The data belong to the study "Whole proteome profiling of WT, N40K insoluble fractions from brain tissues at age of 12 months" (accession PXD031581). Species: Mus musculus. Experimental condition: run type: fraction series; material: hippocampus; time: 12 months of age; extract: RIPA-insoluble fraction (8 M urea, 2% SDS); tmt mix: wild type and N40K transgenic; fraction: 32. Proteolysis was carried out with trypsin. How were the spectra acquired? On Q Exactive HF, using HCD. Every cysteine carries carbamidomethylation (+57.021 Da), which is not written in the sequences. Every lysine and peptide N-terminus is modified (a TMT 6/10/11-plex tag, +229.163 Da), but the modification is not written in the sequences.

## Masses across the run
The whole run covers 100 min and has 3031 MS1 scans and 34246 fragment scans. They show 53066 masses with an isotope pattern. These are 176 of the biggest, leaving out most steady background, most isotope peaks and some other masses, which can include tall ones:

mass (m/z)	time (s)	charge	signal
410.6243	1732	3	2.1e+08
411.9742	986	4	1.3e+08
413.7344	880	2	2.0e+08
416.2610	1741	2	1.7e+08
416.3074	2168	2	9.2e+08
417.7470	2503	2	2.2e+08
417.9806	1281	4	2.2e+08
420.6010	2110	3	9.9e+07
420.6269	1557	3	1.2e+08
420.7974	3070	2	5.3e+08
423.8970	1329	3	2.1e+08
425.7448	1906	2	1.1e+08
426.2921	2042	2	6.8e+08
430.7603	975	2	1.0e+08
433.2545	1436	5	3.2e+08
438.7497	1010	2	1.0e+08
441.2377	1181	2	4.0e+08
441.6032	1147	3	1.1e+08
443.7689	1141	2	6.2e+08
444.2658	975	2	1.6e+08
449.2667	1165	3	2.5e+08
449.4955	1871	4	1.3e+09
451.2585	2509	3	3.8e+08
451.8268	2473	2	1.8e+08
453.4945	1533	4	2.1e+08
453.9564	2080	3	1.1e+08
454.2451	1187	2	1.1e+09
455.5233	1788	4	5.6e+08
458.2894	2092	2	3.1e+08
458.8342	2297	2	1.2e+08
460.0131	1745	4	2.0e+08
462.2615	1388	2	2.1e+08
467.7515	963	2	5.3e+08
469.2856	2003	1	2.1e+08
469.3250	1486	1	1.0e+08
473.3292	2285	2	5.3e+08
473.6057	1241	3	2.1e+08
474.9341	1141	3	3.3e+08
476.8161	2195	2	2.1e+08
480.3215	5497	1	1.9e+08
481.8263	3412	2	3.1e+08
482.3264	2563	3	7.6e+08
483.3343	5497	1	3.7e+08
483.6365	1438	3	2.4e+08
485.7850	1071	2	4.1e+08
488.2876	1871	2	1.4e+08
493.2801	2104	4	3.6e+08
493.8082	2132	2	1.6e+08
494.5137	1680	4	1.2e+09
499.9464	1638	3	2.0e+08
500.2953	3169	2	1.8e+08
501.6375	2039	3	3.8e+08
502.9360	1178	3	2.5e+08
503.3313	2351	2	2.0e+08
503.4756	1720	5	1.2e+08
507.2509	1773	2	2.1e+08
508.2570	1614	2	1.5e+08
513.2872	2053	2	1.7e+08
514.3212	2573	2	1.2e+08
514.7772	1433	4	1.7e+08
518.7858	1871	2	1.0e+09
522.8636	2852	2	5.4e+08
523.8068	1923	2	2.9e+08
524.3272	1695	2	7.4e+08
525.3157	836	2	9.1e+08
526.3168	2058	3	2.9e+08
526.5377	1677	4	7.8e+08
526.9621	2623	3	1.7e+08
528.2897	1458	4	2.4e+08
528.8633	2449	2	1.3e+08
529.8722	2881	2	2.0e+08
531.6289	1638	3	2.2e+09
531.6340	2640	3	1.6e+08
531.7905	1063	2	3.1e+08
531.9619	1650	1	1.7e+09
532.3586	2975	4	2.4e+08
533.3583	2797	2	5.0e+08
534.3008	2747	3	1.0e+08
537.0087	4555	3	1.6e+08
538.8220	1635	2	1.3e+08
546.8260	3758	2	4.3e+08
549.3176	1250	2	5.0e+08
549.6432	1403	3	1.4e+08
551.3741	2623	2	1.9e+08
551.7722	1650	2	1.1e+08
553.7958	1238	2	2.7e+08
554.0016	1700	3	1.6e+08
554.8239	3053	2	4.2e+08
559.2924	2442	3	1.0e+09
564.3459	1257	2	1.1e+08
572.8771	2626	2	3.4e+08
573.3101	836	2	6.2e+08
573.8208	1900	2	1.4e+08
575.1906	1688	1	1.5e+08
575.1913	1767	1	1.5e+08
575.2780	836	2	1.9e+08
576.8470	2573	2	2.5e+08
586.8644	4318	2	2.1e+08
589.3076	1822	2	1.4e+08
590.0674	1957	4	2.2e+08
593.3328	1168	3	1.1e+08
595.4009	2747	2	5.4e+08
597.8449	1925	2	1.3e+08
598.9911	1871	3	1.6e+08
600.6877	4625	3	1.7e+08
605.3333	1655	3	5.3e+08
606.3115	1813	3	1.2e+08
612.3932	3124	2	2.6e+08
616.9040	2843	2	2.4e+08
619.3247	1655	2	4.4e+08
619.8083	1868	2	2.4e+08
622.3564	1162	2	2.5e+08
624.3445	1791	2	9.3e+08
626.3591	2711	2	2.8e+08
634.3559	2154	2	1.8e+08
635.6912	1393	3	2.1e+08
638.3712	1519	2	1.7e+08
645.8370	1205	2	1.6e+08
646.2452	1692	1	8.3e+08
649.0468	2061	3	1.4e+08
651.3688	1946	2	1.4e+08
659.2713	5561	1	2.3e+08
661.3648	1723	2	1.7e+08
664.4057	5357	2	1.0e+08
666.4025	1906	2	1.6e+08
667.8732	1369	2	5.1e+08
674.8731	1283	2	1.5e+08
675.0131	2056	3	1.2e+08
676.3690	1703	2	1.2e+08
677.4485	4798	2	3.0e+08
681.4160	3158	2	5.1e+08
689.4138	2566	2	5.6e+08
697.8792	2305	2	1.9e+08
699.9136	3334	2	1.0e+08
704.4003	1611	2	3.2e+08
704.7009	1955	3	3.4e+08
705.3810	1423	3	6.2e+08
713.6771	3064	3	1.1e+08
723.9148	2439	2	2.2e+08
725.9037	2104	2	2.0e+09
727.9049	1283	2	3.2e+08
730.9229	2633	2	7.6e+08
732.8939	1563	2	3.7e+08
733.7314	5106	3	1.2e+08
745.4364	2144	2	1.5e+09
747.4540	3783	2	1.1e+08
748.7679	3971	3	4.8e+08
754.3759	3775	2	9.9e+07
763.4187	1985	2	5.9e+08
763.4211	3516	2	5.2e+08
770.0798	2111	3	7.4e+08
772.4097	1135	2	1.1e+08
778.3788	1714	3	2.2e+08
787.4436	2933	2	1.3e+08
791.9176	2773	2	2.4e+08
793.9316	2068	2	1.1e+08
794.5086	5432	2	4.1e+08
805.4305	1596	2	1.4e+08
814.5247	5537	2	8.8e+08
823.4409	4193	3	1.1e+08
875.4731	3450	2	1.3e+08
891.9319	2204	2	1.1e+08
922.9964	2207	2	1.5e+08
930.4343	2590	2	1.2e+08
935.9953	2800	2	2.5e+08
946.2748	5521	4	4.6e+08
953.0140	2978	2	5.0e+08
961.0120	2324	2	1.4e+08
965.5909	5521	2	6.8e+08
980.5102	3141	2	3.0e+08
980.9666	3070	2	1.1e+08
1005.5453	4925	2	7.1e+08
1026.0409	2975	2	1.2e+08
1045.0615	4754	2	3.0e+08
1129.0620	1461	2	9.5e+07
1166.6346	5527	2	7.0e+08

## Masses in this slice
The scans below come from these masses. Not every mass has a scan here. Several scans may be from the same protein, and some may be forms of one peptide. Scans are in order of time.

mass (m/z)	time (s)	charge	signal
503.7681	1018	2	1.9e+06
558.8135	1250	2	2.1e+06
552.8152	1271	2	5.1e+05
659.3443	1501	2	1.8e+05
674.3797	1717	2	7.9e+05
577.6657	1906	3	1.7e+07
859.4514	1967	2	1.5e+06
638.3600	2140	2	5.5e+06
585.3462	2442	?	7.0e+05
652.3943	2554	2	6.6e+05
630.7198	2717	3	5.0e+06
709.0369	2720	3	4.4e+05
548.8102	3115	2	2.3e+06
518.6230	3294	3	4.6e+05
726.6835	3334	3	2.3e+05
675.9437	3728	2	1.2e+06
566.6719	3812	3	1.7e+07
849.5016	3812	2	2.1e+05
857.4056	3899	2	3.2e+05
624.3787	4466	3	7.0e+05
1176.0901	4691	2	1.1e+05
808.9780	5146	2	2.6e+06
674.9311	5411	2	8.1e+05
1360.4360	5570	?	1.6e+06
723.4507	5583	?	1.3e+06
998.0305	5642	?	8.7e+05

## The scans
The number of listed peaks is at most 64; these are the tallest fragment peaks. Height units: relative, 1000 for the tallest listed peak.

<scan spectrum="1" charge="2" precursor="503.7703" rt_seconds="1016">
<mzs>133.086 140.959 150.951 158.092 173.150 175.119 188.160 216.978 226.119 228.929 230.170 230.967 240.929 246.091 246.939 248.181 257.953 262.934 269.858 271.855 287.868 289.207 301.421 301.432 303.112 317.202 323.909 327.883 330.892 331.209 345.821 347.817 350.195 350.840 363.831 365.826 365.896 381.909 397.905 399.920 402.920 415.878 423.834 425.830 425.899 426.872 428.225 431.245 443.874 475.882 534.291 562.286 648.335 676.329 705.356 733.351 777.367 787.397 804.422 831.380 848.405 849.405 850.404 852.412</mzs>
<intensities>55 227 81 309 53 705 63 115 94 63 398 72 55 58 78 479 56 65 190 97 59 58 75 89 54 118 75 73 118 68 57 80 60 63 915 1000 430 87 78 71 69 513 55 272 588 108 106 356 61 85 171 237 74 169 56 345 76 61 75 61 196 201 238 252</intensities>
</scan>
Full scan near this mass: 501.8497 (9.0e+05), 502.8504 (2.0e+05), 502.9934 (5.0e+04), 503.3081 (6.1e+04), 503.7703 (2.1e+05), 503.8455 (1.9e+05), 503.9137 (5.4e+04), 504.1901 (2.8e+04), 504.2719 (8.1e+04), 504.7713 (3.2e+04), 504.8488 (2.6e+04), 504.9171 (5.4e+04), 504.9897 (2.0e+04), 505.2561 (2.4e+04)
Interpreted peaks:
175.12: y1
331.21: y3
317.20: b1
431.25: b2
562.29: b3
676.33: b4
733.35: b5
158.09: y1-NH3
428.23: y4-NH3
289.21: a1
534.29: a3
648.34: a4
705.36: a5
303.11: internal MNG
230.17: tag ion
Likeliest peptide: SNMNGVR
Reliability: 98%
Protein: Protein O-GlcNAcase (Oga, Q9EQQ9)

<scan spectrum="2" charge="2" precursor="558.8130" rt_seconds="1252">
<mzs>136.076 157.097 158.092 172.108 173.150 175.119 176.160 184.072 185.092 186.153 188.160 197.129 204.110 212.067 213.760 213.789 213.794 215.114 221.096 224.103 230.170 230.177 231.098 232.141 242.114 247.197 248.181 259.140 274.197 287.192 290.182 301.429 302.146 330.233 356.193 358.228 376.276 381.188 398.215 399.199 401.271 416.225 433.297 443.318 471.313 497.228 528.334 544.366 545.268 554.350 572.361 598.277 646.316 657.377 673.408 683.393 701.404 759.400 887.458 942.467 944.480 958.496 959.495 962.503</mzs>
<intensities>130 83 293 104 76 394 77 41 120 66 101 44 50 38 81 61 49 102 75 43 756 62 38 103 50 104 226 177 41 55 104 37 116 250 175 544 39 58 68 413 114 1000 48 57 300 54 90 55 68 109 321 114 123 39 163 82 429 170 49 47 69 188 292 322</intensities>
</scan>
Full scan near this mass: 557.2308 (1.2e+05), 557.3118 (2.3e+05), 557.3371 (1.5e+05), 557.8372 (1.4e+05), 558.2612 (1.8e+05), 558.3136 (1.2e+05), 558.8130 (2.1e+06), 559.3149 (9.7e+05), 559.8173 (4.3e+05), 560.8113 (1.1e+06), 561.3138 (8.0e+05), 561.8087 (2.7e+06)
Interpreted peaks:
175.12: y1
232.14: y2
416.23: y4
545.27: y5
646.32: y6
759.40: y7
358.23: b1
471.31: b2
572.36: b3
701.40: b4
158.09: y1-NH3
215.11: y2-NH3
302.15: y3-NH3
398.22: y4-H2O
399.20: y4-NH3
554.35: b3-H2O
683.39: b4-H2O
330.23: a1
443.32: a2
544.37: a3
673.41: a4
157.10: internal PS-CO
185.09: internal PS
224.10: internal PSG-H2O
231.10: internal TE
242.11: internal PSG
230.17: tag ion
Likeliest peptide: QLTEPSGR
Reliability: 99%
Protein: Phospholipid transfer protein C2CD2L (C2cd2l, Q80X80)

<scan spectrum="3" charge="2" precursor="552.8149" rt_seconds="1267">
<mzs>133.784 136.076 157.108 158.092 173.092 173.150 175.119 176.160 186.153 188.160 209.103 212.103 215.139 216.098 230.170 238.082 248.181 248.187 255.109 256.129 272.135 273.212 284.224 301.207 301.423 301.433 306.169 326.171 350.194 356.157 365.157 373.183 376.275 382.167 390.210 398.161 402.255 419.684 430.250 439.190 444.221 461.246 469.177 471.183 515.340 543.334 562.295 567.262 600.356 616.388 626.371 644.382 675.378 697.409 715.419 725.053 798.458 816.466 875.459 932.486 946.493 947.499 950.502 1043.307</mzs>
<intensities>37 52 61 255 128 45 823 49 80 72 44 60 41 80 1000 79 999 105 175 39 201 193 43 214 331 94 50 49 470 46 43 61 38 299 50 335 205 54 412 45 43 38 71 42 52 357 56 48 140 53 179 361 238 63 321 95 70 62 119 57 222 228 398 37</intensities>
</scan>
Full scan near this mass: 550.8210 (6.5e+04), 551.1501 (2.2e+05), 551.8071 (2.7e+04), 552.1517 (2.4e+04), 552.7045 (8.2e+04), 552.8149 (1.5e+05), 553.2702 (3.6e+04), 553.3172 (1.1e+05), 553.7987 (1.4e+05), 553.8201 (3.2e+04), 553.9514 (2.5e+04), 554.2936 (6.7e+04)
Interpreted peaks:
175.12: y1
390.21: y3
461.25: y4
562.30: y5
675.38: y6
301.21: b1
430.25: b2
543.33: b3
644.38: b4
715.42: b5
816.47: b6
157.11: y1-H2O
158.09: y1-NH3
272.14: y2-NH3
373.18: y3-NH3
444.22: y4-NH3
626.37: b4-H2O
697.41: b5-H2O
798.46: b6-H2O
273.21: a1
402.26: a2
515.34: a3
616.39: a4
230.17: tag ion
Likeliest peptide: AELTATNR
Reliability: 99%
Protein: Kazrin (Kazn, Q69ZS8)

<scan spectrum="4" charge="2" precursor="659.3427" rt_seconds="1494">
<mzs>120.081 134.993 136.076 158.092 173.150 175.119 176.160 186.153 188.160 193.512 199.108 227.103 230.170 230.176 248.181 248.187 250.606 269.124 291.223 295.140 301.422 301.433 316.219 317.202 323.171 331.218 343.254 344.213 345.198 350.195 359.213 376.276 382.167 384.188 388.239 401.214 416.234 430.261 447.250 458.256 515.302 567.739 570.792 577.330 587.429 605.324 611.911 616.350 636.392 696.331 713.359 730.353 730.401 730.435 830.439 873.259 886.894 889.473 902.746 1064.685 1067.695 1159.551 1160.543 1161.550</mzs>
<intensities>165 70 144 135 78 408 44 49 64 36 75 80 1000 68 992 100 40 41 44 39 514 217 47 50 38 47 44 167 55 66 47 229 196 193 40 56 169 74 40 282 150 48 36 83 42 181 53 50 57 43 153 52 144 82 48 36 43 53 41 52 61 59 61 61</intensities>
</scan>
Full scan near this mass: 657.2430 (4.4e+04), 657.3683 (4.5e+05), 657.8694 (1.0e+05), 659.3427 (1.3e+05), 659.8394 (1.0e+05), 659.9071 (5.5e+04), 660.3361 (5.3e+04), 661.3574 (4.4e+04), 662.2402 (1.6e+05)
Interpreted peaks:
175.12: y1
401.21: y3
713.36: y7
344.21: b1
458.26: b2
605.32: b3
830.44: b6
158.09: y1-NH3
384.19: y3-NH3
696.33: y7-NH3
316.22: a1
430.26: a2
577.33: a3
120.08: imm. F
230.17: tag ion
Likeliest peptide: NNFPAGSPER
Reliability: 98%
Protein: Protein unc-13 homolog B (Unc13b, Q9Z1N9)

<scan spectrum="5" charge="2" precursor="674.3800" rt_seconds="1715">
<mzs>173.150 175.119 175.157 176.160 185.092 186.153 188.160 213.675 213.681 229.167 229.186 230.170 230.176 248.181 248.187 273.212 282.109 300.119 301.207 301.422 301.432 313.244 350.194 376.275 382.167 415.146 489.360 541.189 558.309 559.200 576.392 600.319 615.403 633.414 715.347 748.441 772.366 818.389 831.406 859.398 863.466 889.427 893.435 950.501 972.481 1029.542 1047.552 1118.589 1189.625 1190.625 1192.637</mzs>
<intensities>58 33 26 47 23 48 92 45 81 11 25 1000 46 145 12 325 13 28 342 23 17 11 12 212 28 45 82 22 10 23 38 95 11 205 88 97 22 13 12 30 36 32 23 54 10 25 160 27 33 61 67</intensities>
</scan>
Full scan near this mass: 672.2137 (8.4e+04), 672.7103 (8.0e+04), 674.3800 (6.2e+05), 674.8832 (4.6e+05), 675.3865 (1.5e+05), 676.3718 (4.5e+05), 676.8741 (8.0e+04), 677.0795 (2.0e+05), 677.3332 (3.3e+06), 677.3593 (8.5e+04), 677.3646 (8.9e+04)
Interpreted peaks:
376.28: y1
489.36: y2
576.39: y3
633.41: y4
748.44: y5
863.47: y6
950.50: y7
1047.55: y8
301.21: b1
600.32: b4
715.35: b5
772.37: b6
859.40: b7
972.48: b8
615.40: y4-H2O
1029.54: y8-H2O
273.21: a1
831.41: a7
185.09: internal PS
282.11: internal PSD-H2O
300.12: internal PSD
415.15: internal PSDD
559.20: internal PSDDGS
230.17: tag ion
Likeliest peptide: APSDDGSLK
Reliability: 99%
Protein: Unconventional myosin-XVIIIa (Myo18a, Q9JMH9)

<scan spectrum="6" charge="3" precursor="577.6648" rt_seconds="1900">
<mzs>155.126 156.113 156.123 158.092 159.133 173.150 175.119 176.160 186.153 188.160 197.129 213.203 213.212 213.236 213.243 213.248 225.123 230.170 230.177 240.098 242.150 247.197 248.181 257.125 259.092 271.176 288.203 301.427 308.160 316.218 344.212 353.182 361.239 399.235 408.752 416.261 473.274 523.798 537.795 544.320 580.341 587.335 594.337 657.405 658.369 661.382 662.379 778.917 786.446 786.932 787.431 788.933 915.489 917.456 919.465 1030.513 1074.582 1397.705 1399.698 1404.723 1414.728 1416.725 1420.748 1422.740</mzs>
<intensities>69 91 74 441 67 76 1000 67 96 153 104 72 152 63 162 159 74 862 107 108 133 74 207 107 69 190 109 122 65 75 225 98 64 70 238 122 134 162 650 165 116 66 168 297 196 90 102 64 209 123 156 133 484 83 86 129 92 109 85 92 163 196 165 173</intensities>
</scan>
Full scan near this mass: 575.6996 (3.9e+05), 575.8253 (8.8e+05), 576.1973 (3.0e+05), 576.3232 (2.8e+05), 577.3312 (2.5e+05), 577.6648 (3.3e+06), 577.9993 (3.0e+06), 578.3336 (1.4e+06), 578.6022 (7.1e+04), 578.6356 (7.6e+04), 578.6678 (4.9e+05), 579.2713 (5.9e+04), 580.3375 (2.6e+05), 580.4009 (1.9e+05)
Interpreted peaks:
175.12: y1
288.20: y2
416.26: y3
544.32: y4
657.41: y5
786.45: y6
915.49: y7
1030.51: y8
344.21: b1
408.75: b3++
473.27: b4++
1074.58: b5
537.80: b5++
594.34: b6++
658.37: b7++
158.09: y1-NH3
271.18: y2-NH3
399.24: y3-NH3
316.22: a1
242.15: internal IQ
257.13: internal QQ
259.09: internal EE
230.17: tag ion
Likeliest peptide: NKDEEIQQLR
Reliability: 99%
Protein: Unconventional myosin-XVIIIa (Myo18a, Q9JMH9)

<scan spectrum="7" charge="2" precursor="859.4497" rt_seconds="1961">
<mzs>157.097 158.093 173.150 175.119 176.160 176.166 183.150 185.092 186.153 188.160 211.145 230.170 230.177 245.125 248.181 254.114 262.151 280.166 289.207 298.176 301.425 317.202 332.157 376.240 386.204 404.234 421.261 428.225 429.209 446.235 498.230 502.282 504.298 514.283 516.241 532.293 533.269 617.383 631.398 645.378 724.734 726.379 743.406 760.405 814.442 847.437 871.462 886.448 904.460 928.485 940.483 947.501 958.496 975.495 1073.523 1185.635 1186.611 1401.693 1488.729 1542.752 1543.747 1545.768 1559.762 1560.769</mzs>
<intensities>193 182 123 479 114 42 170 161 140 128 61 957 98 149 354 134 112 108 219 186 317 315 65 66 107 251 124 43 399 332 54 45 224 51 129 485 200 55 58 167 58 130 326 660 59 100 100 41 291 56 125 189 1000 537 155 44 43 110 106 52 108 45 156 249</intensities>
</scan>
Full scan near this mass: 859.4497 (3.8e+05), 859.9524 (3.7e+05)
Interpreted peaks:
175.12: y1
262.15: y2
446.24: y4
533.27: y5
743.41: y7
814.44: y8
871.46: y9
958.50: y10
1073.52: y11
1186.61: y12
1401.69: y14
317.20: b1
404.23: b2
532.29: b3
645.38: b4
760.41: b5
847.44: b6
904.46: b7
975.50: b8
1185.64: b10
158.09: y1-NH3
245.13: y2-NH3
332.16: y3-NH3
428.23: y4-H2O
429.21: y4-NH3
516.24: y5-NH3
726.38: y7-NH3
940.48: y10-H2O
514.28: b3-H2O
886.45: b7-H2O
289.21: a1
376.24: a2
504.30: a3
617.38: a4
947.50: a8
157.10: internal SP-CO
183.15: internal PL-CO
185.09: internal SP
211.15: internal PL
280.17: internal PLS-H2O
298.18: internal PLS
230.17: tag ion
Likeliest peptide: SSQLDSGAPLSPSSR
Reliability: 99%
Protein: ubiquitinyl hydrolase 1 (Usp31, E9Q6Y8)

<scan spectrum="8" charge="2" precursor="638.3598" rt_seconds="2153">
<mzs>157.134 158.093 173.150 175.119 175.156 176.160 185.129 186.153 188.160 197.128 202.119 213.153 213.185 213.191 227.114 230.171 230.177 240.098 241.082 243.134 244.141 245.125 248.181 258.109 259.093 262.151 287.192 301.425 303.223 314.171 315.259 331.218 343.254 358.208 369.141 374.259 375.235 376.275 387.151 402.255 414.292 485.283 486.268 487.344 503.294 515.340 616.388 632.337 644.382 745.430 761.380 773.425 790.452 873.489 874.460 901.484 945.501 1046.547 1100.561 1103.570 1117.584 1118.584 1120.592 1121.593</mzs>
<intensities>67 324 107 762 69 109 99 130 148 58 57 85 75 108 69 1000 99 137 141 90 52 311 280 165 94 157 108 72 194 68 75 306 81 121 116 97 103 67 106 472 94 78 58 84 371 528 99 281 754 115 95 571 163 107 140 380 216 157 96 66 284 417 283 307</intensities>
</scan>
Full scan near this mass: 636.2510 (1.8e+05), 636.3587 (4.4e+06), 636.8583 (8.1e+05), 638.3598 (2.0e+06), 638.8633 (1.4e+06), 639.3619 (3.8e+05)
Interpreted peaks:
175.12: y1
262.15: y2
375.24: y3
503.29: y4
632.34: y5
761.38: y6
874.46: y7
945.50: y8
331.22: b1
402.26: b2
515.34: b3
644.38: b4
773.43: b5
901.48: b6
158.09: y1-NH3
244.14: y2-H2O
245.13: y2-NH3
358.21: y3-NH3
485.28: y4-H2O
486.27: y4-NH3
303.22: a1
374.26: a2
487.34: a3
616.39: a4
745.43: a5
873.49: a6
157.13: internal AL-CO
185.13: internal AL
240.10: internal EQ-H2O
241.08: internal EE-H2O
243.13: internal LE
258.11: internal EQ
259.09: internal EE
314.17: internal ALE
369.14: internal EEQ-H2O
387.15: internal EEQ
230.17: tag ion
Likeliest peptide: TALEEQLSR
Reliability: 99%
Protein: Unconventional myosin-XVIIIa (Myo18a, Q9JMH9)

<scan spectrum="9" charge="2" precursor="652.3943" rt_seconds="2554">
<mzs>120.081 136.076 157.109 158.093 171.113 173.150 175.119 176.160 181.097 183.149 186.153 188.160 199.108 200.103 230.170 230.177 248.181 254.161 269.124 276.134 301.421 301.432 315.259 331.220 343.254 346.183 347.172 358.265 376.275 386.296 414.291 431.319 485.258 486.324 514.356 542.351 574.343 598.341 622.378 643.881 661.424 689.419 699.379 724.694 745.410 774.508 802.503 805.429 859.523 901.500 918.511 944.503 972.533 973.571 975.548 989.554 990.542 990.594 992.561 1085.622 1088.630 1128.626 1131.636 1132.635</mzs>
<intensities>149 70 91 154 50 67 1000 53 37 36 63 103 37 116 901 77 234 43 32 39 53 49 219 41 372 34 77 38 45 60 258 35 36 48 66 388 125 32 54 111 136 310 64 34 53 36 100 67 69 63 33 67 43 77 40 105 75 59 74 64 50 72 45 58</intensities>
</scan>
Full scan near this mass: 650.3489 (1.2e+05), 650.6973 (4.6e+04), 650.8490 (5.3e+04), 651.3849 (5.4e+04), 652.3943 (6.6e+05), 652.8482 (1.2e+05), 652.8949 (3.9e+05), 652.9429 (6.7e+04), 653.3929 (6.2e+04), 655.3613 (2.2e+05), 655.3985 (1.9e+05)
Interpreted peaks:
175.12: y1
331.22: y2
343.25: b1
414.29: b2
542.35: b3
689.42: b4
802.50: b5
859.52: b6
973.57: b7
157.11: y1-H2O
158.09: y1-NH3
485.26: y4-NH3
598.34: y5-NH3
745.41: y6-NH3
944.50: y8-NH3
315.26: a1
386.30: a2
514.36: a3
661.42: a4
774.51: a5
643.88: prec-NH3++
171.11: internal IG
200.10: internal AQ
276.13: internal QF
347.17: internal AQF
120.08: imm. F
230.17: tag ion
Likeliest peptide: LAQFIGNRR
Reliability: 99%
Protein: Nucleolar protein 56 (Nop56, Q9D6Z1)

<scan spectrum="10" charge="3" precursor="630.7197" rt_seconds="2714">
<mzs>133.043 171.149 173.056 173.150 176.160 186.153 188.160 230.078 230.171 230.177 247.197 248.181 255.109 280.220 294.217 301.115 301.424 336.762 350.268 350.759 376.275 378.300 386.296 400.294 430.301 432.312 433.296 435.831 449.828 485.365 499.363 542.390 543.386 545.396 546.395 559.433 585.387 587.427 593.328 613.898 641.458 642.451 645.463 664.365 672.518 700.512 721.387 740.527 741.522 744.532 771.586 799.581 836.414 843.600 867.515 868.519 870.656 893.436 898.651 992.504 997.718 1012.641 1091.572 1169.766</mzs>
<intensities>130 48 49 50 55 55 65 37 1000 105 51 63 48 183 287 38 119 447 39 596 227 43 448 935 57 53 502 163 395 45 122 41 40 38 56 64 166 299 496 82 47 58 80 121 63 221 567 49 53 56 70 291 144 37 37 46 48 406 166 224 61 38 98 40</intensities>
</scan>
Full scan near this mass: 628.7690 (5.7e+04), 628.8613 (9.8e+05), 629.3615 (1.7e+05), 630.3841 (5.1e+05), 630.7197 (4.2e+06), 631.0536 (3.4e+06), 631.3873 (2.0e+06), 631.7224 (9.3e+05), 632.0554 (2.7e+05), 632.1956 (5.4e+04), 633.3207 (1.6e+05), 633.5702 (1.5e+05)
Interpreted peaks:
376.28: y1
433.30: y2
593.33: y3
664.37: y4
721.39: y5
836.41: y6
893.44: y7
992.50: y8
1091.57: y9
587.43: b1
294.22: b1++
700.51: b2
350.76: b2++
799.58: b3
400.29: b3++
898.65: b4
449.83: b4++
997.72: b5
499.36: b5++
1169.77: b7
585.39: b7++
613.90: b8++
559.43: a1
672.52: a2
771.59: a3
870.66: a4
173.06: internal GD
230.08: internal GDG
301.12: internal GDGA
133.04: imm. C(cam)
230.17: tag ion
Likeliest peptide: KLVVVGDGACGK
Reliability: 99%
Protein: Rho-related GTP-binding protein RhoB (Rhob, P62746)

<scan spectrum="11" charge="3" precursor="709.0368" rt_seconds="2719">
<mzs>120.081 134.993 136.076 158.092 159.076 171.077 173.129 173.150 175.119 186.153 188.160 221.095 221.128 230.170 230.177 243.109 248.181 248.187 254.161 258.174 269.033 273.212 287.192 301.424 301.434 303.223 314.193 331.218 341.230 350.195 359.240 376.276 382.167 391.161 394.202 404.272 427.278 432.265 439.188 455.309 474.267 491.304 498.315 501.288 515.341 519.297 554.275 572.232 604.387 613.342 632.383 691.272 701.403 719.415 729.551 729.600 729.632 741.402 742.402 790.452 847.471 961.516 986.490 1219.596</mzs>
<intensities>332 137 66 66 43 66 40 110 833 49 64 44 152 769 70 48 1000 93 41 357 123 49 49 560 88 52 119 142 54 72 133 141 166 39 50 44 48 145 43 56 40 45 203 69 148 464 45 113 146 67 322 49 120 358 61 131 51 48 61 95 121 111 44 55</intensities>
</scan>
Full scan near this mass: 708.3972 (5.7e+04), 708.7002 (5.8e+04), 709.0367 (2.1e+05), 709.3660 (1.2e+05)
Interpreted peaks:
175.12: y1
515.34: y4
258.17: y4++
331.22: b1
432.27: b2
519.30: b3
632.38: b4
719.42: b5
790.45: b6
847.47: b7
961.52: b8
1219.60: b10
158.09: y1-NH3
314.19: y2-NH3
427.28: y3-NH3
498.32: y4-NH3
613.34: y5-NH3
741.40: y6-NH3
501.29: b3-H2O
701.40: b5-H2O
303.22: a1
404.27: a2
491.30: a3
604.39: a4
159.08: internal SA
243.11: internal AGN
341.23: internal AIR
391.16: internal FQD
120.08: imm. F
230.17: tag ion
742.40: y6-NH3 iso1
Likeliest peptide: TTSISAGNEEFQDAIRR at M+1
Reliability: 99%
Protein: Centrosomal protein of 76 kDa (Cep76, Q0VEJ0)

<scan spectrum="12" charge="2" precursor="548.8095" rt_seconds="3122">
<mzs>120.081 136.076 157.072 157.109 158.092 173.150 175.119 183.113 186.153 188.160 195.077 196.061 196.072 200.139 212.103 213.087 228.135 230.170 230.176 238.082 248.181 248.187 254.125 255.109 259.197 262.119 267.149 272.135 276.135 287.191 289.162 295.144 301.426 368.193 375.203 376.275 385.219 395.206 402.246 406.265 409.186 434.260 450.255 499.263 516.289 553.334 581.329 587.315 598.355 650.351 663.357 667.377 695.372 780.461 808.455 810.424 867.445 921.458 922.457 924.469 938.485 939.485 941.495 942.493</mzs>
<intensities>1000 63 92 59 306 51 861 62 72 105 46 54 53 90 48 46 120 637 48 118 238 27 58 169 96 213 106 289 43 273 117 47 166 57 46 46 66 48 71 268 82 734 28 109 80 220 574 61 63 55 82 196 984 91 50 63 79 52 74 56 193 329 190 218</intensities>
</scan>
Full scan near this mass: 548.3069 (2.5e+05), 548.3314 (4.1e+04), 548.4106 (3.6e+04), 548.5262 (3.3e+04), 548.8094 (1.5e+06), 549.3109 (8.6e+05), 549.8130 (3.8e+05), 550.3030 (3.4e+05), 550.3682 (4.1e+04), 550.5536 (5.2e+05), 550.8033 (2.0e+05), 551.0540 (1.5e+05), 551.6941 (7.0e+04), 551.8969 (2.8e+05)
Interpreted peaks:
175.12: y1
289.16: y2
402.25: y3
516.29: y4
663.36: y5
810.42: y6
287.19: b1
434.26: b2
581.33: b3
695.37: b4
808.46: b5
157.11: y1-H2O
158.09: y1-NH3
272.14: y2-NH3
385.22: y3-NH3
499.26: y4-NH3
259.20: a1
406.27: a2
553.33: a3
667.38: a4
780.46: a5
200.14: internal NL-CO
228.14: internal NL
262.12: internal FN
267.15: internal FF-CO
295.14: internal FF
375.20: internal FNL
409.19: internal FFN
120.08: imm. F
230.17: tag ion
Likeliest peptide: GFFNLNR
Reliability: 99%
Protein: Unconventional myosin-XVIIIa (Myo18a, Q9JMH9)

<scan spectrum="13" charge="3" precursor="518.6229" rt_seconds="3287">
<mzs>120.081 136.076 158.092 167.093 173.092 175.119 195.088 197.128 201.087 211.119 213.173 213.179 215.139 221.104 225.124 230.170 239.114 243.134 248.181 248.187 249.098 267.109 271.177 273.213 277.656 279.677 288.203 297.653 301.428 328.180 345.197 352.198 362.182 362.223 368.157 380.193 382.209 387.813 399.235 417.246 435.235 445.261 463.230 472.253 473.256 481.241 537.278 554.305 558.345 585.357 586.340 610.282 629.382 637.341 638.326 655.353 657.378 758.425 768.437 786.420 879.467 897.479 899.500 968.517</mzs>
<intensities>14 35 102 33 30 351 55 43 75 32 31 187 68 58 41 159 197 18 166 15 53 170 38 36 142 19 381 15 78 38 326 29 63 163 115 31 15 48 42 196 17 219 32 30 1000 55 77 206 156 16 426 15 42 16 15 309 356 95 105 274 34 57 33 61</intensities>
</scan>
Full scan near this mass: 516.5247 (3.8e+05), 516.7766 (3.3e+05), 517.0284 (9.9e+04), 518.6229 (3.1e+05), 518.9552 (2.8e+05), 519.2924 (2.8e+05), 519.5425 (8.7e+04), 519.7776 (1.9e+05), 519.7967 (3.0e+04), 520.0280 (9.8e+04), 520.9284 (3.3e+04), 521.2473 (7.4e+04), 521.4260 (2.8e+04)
Interpreted peaks:
175.12: y1
288.20: y2
417.25: y3
554.31: y4
277.66: y4++
655.35: y5
328.18: y5++
768.44: y6
897.48: y7
968.52: y8
345.20: b1
473.26: b2
586.34: b3
657.38: b4
786.42: b5
899.50: b6
158.09: y1-NH3
271.18: y2-NH3
399.24: y3-H2O
537.28: y4-NH3
637.34: y5-H2O
638.33: y5-NH3
879.47: y7-H2O
445.26: a2
558.35: a3
629.38: a4
758.43: a5
173.09: internal AE-CO
197.13: internal LT-H2O
201.09: internal AE
211.12: internal TH-CO
215.14: internal LT
221.10: internal TH-H2O
225.12: internal EL-H2O
239.11: internal TH
243.13: internal EL
249.10: internal HE-H2O
267.11: internal HE
352.20: internal LTH
362.18: internal HEL-H2O
368.16: internal THE
380.19: internal HEL
481.24: internal ELTH
230.17: tag ion
Likeliest peptide: DQIAELTHELR
Reliability: 99%
Protein: Ecotropic viral integration site 5 protein (Evi5, P97366)

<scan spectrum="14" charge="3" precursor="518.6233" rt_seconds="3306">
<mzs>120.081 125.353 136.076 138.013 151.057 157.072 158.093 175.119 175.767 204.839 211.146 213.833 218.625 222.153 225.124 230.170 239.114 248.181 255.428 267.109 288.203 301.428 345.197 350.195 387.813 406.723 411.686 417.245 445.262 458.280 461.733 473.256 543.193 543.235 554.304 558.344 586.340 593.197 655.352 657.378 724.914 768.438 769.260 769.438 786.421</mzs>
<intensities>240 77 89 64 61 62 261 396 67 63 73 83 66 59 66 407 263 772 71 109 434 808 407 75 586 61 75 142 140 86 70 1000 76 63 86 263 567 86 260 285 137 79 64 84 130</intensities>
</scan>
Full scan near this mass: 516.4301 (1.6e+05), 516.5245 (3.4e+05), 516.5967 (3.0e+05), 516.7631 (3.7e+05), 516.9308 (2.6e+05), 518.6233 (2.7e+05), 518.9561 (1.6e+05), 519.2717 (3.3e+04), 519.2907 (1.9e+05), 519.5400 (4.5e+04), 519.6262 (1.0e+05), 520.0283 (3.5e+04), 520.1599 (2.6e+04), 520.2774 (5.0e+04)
Same precursor as scan 13 and at about the same time. The peaks in common include scan 13's b4, b5, y1, y2, y3, y4, y5 and y6.
Interpreted peaks:
175.12: y1
288.20: y2
417.25: y3
554.30: y4
655.35: y5
768.44: y6
345.20: b1
473.26: b2
586.34: b3
657.38: b4
786.42: b5
158.09: y1-NH3
445.26: a2
558.34: a3
239.11: internal TH
267.11: internal HE
230.17: tag ion
Likeliest peptide: DQIAELTHELR
Reliability: 99%
Protein: Ecotropic viral integration site 5 protein (Evi5, P97366)

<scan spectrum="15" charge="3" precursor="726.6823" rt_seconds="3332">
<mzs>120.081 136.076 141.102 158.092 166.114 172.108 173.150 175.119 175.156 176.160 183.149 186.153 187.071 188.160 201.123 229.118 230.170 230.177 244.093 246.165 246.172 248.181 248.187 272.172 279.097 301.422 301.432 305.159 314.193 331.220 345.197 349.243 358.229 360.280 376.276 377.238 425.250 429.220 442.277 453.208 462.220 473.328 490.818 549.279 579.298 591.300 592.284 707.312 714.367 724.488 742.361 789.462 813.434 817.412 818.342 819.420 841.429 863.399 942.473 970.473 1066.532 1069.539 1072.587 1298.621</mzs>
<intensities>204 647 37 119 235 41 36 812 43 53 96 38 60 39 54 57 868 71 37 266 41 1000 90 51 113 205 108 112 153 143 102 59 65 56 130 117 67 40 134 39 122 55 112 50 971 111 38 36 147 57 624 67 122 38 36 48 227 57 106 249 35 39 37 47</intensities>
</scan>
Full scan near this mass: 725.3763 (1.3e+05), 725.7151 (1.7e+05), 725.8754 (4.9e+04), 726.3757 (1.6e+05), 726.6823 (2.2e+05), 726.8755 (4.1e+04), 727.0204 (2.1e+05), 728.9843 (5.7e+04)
Interpreted peaks:
175.12: y1
331.22: y2
166.11: y2++
305.16: y4++
462.22: y7++
377.24: b1
579.30: b3
742.36: b4
841.43: b5
970.47: b6
1069.54: b7
158.09: y1-NH3
314.19: y2-NH3
429.22: y3-NH3
591.30: y4-H2O
592.28: y4-NH3
707.31: y5-NH3
349.24: a1
714.37: a4
813.43: a5
942.47: a6
187.07: internal AD
201.12: internal VE-CO
229.12: internal VE
244.09: internal QD
279.10: internal DY
120.08: imm. F
136.08: imm. Y
230.17: tag ion
Likeliest peptide: FSDYVEVADAQDYDRR
Reliability: 99%
Protein: Phosphatase and actin regulator 1 (Phactr1, Q2M3X8)

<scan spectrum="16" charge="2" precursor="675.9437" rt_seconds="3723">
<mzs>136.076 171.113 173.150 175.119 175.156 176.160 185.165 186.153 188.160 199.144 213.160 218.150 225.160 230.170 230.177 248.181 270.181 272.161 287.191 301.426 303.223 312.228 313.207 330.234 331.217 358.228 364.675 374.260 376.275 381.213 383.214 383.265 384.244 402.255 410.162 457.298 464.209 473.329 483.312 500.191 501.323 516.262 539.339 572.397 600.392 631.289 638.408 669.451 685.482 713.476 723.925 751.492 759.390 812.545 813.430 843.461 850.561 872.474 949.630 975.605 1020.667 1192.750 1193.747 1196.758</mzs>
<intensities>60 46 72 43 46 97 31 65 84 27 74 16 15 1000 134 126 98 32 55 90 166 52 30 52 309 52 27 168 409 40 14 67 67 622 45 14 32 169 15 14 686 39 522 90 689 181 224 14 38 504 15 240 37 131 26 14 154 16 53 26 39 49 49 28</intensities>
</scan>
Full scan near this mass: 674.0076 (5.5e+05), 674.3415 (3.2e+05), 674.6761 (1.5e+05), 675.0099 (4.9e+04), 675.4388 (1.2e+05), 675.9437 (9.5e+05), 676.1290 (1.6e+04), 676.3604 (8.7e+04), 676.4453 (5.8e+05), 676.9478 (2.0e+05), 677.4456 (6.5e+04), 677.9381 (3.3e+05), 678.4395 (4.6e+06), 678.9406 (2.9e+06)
Interpreted peaks:
376.28: y1
539.34: y2
638.41: y3
751.49: y4
850.56: y5
949.63: y6
1020.67: y7
331.22: b1
402.26: b2
501.32: b3
600.39: b4
713.48: b5
812.55: b6
975.61: b7
384.24: b2-H2O
483.31: b3-H2O
303.22: a1
374.26: a2
473.33: a3
572.40: a4
685.48: a5
171.11: internal AV
185.17: internal VL-CO
199.14: internal VV
213.16: internal VL
270.18: internal AVV
312.23: internal VVL
383.27: internal AVVL
136.08: imm. Y
230.17: tag ion
Likeliest peptide: TAVVLVYK
Reliability: 99%
Protein: Rho guanine nucleotide exchange factor TIAM1 (Tiam1, Q60610)

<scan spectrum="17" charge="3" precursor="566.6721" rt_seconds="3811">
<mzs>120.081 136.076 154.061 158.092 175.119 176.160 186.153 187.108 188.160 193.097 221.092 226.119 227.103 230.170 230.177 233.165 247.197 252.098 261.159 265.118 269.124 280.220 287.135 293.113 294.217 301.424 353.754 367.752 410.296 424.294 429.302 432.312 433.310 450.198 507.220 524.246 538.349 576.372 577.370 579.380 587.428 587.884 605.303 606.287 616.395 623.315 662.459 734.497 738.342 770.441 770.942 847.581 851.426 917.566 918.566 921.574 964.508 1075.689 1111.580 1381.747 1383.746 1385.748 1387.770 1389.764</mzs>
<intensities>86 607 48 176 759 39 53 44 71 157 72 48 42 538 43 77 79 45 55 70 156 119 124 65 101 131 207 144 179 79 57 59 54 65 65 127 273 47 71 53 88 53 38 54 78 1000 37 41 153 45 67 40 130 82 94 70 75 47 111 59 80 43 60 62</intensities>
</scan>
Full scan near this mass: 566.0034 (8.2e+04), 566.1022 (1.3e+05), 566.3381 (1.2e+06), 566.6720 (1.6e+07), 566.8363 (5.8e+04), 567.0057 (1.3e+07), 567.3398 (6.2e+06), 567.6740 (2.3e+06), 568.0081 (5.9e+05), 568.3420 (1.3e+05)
Interpreted peaks:
175.12: y1
524.25: y4
623.32: y5
738.34: y6
851.43: y7
964.51: y8
1111.58: y9
587.43: b1
294.22: b1++
734.50: b2
367.75: b2++
847.58: b3
424.29: b3++
1075.69: b5
538.35: b5++
587.88: b6++
616.40: b7++
158.09: y1-NH3
287.14: y2-NH3
450.20: y3-NH3
507.22: y4-NH3
605.30: y5-H2O
606.29: y5-NH3
193.10: internal GY-CO
221.09: internal GY
233.17: internal FI-CO
261.16: internal FI
265.12: internal YE-CO
293.11: internal YE
120.08: imm. F
136.08: imm. Y
230.17: tag ion
Likeliest peptide: KFIIDVGYER
Reliability: 99%
Protein: Actin-related protein 3B (Actr3b, Q641P0)

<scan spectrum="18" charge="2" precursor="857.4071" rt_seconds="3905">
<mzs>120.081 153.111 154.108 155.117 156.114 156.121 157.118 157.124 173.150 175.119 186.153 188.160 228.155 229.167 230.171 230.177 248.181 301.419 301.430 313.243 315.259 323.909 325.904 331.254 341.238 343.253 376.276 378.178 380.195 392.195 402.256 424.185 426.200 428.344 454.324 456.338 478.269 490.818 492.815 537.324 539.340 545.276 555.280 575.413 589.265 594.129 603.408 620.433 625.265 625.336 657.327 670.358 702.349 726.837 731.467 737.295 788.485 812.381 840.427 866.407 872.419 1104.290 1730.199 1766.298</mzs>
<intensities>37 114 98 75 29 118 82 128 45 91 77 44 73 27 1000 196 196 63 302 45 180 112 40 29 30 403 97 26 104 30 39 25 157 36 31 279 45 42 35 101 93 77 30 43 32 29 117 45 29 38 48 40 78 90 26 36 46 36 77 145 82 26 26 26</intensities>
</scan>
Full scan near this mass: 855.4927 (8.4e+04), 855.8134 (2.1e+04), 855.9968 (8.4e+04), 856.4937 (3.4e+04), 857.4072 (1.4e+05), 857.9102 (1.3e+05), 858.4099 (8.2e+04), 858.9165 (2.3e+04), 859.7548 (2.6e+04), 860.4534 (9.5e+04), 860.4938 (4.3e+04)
Interpreted peaks: none
Likeliest peptide: unassigned

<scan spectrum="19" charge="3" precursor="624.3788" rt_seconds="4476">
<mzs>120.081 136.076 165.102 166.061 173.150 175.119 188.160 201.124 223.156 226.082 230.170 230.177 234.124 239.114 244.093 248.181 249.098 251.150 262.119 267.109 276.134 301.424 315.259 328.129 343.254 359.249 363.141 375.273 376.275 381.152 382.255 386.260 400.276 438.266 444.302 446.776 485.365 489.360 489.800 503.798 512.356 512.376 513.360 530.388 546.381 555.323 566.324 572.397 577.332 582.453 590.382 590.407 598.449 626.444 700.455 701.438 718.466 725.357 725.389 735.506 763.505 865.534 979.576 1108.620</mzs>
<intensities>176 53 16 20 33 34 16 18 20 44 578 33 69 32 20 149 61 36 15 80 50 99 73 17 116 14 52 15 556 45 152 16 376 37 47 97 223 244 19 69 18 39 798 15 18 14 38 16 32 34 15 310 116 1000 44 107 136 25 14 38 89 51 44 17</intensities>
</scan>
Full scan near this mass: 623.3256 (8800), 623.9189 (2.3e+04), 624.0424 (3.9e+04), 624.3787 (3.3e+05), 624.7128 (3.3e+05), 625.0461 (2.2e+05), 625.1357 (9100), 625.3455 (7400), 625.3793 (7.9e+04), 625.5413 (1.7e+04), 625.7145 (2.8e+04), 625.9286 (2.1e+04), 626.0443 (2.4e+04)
Interpreted peaks:
376.28: y1
489.36: y2
590.41: y3
718.47: y4
865.53: y5
979.58: y6
1108.62: y7
343.25: b1
400.28: b2
513.36: b3
626.44: b4
763.51: b5
382.26: b5++
446.78: b6++
503.80: b7++
577.33: b8++
359.25: y1-NH3
572.40: y3-H2O
700.46: y4-H2O
701.44: y4-NH3
315.26: a1
485.37: a3
598.45: a4
735.51: a5
223.16: internal LH-CO
226.08: internal EN-H2O
234.12: internal NF-CO
239.11: internal HE-CO
244.09: internal EN
249.10: internal HE-H2O
251.15: internal LH
262.12: internal NF
267.11: internal HE
276.13: internal FQ
363.14: internal HEN-H2O
381.15: internal HEN
120.08: imm. F
230.17: tag ion
Likeliest peptide: IGILHENFQTLK
Reliability: 99%
Protein: Cytoplasmic dynein 1 light intermediate chain 1 (Dync1li1, Q8R1Q8)

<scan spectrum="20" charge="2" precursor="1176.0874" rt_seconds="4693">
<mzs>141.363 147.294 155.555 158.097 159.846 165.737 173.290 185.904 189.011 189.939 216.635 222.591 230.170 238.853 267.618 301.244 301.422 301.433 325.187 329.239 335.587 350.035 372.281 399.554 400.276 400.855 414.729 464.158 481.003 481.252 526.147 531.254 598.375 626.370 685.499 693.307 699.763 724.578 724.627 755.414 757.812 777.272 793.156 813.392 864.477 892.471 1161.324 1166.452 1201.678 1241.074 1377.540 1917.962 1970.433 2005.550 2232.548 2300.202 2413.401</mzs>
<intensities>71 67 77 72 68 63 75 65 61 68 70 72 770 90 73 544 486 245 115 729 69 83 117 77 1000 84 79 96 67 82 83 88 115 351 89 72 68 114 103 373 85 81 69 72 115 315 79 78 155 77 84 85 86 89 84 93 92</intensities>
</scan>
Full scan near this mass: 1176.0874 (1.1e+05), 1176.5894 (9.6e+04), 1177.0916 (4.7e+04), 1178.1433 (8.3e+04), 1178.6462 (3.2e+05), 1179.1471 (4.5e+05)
Interpreted peaks: none
Likeliest peptide: no confident match

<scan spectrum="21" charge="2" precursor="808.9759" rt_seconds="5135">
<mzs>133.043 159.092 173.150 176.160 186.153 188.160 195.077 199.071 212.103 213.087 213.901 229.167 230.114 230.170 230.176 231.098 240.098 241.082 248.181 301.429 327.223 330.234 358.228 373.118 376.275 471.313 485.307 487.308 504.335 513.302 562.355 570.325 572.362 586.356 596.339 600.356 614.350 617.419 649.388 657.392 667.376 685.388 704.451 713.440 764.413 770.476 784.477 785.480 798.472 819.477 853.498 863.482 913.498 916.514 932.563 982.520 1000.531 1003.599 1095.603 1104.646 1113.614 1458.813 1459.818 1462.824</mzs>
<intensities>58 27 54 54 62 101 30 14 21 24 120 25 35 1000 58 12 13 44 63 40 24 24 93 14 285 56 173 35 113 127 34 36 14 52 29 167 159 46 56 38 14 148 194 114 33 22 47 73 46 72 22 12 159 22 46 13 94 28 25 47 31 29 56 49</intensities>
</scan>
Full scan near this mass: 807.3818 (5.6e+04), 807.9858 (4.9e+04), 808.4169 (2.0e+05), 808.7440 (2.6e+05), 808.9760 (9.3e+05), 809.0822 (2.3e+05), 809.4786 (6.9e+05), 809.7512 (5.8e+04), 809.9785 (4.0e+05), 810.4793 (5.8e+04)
Interpreted peaks:
376.28: y1
504.34: y2
617.42: y3
704.45: y4
819.48: y5
932.56: y6
1003.60: y7
1104.65: y8
327.22: b1
513.30: b2
614.35: b3
685.39: b4
798.47: b5
913.50: b6
1000.53: b7
1113.61: b8
487.31: y2-NH3
596.34: b3-H2O
667.38: b4-H2O
982.52: b7-H2O
1095.60: b8-H2O
485.31: a2
586.36: a3
657.39: a4
770.48: a5
159.09: imm. W
230.17: tag ion
Likeliest peptide: PWTALDSLQK
Reliability: 99%
Protein: Cytoplasmic dynein 1 light intermediate chain 1 (Dync1li1, Q8R1Q8)

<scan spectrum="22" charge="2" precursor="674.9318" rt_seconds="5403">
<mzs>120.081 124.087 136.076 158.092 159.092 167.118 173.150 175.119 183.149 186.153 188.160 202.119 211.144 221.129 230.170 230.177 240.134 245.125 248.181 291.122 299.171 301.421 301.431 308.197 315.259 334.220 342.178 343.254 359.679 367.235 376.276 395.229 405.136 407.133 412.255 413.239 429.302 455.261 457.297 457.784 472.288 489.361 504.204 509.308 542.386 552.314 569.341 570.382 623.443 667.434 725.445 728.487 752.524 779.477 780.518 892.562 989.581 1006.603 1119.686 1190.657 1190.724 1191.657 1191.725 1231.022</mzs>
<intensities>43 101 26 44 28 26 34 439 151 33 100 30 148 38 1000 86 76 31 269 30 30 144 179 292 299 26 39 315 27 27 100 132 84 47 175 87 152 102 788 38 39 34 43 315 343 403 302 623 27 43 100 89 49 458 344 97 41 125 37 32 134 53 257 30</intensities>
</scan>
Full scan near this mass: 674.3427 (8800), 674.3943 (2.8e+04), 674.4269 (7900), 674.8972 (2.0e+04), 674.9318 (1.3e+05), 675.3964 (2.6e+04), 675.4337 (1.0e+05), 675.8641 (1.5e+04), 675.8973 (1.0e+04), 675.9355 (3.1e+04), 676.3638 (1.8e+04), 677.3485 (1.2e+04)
Interpreted peaks:
175.12: y1
472.29: y4
569.34: y5
779.48: y7
892.56: y8
1006.60: y9
343.25: b1
457.30: b2
570.38: b3
667.43: b4
780.52: b5
158.09: y1-NH3
245.13: y2-NH3
455.26: y4-NH3
552.31: y5-NH3
989.58: y9-NH3
315.26: a1
429.30: a2
542.39: a3
752.52: a5
183.15: internal IP-CO
211.14: internal IP
308.20: internal PLP
395.23: internal PPIS
230.17: tag ion
Likeliest peptide: LNIPLPPISR
Reliability: 99%
Protein: Dol-P-Glc:Glc(2)Man(9)GlcNAc(2)-PP-Dol alpha-1,2-glucosyltransferase (Alg10b, Q3UGP8)

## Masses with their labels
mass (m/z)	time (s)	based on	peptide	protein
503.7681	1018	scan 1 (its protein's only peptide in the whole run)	SNMNGVR	Oga (rests on one peptide)
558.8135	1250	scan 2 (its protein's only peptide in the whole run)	QLTEPSGR	C2cd2l (rests on one peptide)
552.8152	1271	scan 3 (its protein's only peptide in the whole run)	AELTATNR	Kazn (rests on one peptide)
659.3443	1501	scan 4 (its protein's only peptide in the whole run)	NNFPAGSPER	Unc13b (rests on one peptide)
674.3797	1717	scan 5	APSDDGSLK	Myo18a
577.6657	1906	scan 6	NKDEEIQQLR	Myo18a
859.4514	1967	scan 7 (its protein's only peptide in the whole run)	SSQLDSGAPLSPSSR	Usp31 (rests on one peptide)
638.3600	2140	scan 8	TALEEQLSR	Myo18a
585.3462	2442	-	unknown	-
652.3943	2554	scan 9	LAQFIGNRR	Nop56
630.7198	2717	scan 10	KLVVVGDGACGK	Rhob
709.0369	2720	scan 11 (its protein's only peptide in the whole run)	TTSISAGNEEFQDAIRR at M+1	Cep76 (rests on one peptide)
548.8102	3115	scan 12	GFFNLNR	Myo18a
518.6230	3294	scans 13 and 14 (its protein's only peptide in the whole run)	DQIAELTHELR	Evi5 (rests on one peptide)
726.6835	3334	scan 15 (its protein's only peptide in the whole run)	FSDYVEVADAQDYDRR	Phactr1 (rests on one peptide)
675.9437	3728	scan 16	TAVVLVYK	Tiam1
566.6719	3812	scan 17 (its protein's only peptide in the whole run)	KFIIDVGYER	Actr3b (rests on one peptide)
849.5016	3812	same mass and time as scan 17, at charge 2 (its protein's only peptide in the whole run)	KFIIDVGYER	Actr3b (rests on one peptide)
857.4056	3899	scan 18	unknown	-
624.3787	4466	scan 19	IGILHENFQTLK	Dync1li1
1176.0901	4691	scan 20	unknown	-
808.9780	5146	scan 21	PWTALDSLQK	Dync1li1
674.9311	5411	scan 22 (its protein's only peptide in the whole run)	LNIPLPPISR	Alg10b (rests on one peptide)
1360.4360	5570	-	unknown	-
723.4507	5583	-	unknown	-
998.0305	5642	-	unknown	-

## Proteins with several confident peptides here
- Scans 5, 6, 8 and 12: 4 peptides of Unconventional myosin-XVIIIa (Myo18a, Q9JMH9). These scans cover residues 44-50, 1254-1263, 1724-1732 and 1992-2000 of its 2050 residues.
- Scans 19 and 21: 2 peptides of Cytoplasmic dynein 1 light intermediate chain 1 (Dync1li1, Q8R1Q8). These scans cover residues 155-164 and 333-344 of its 523 residues.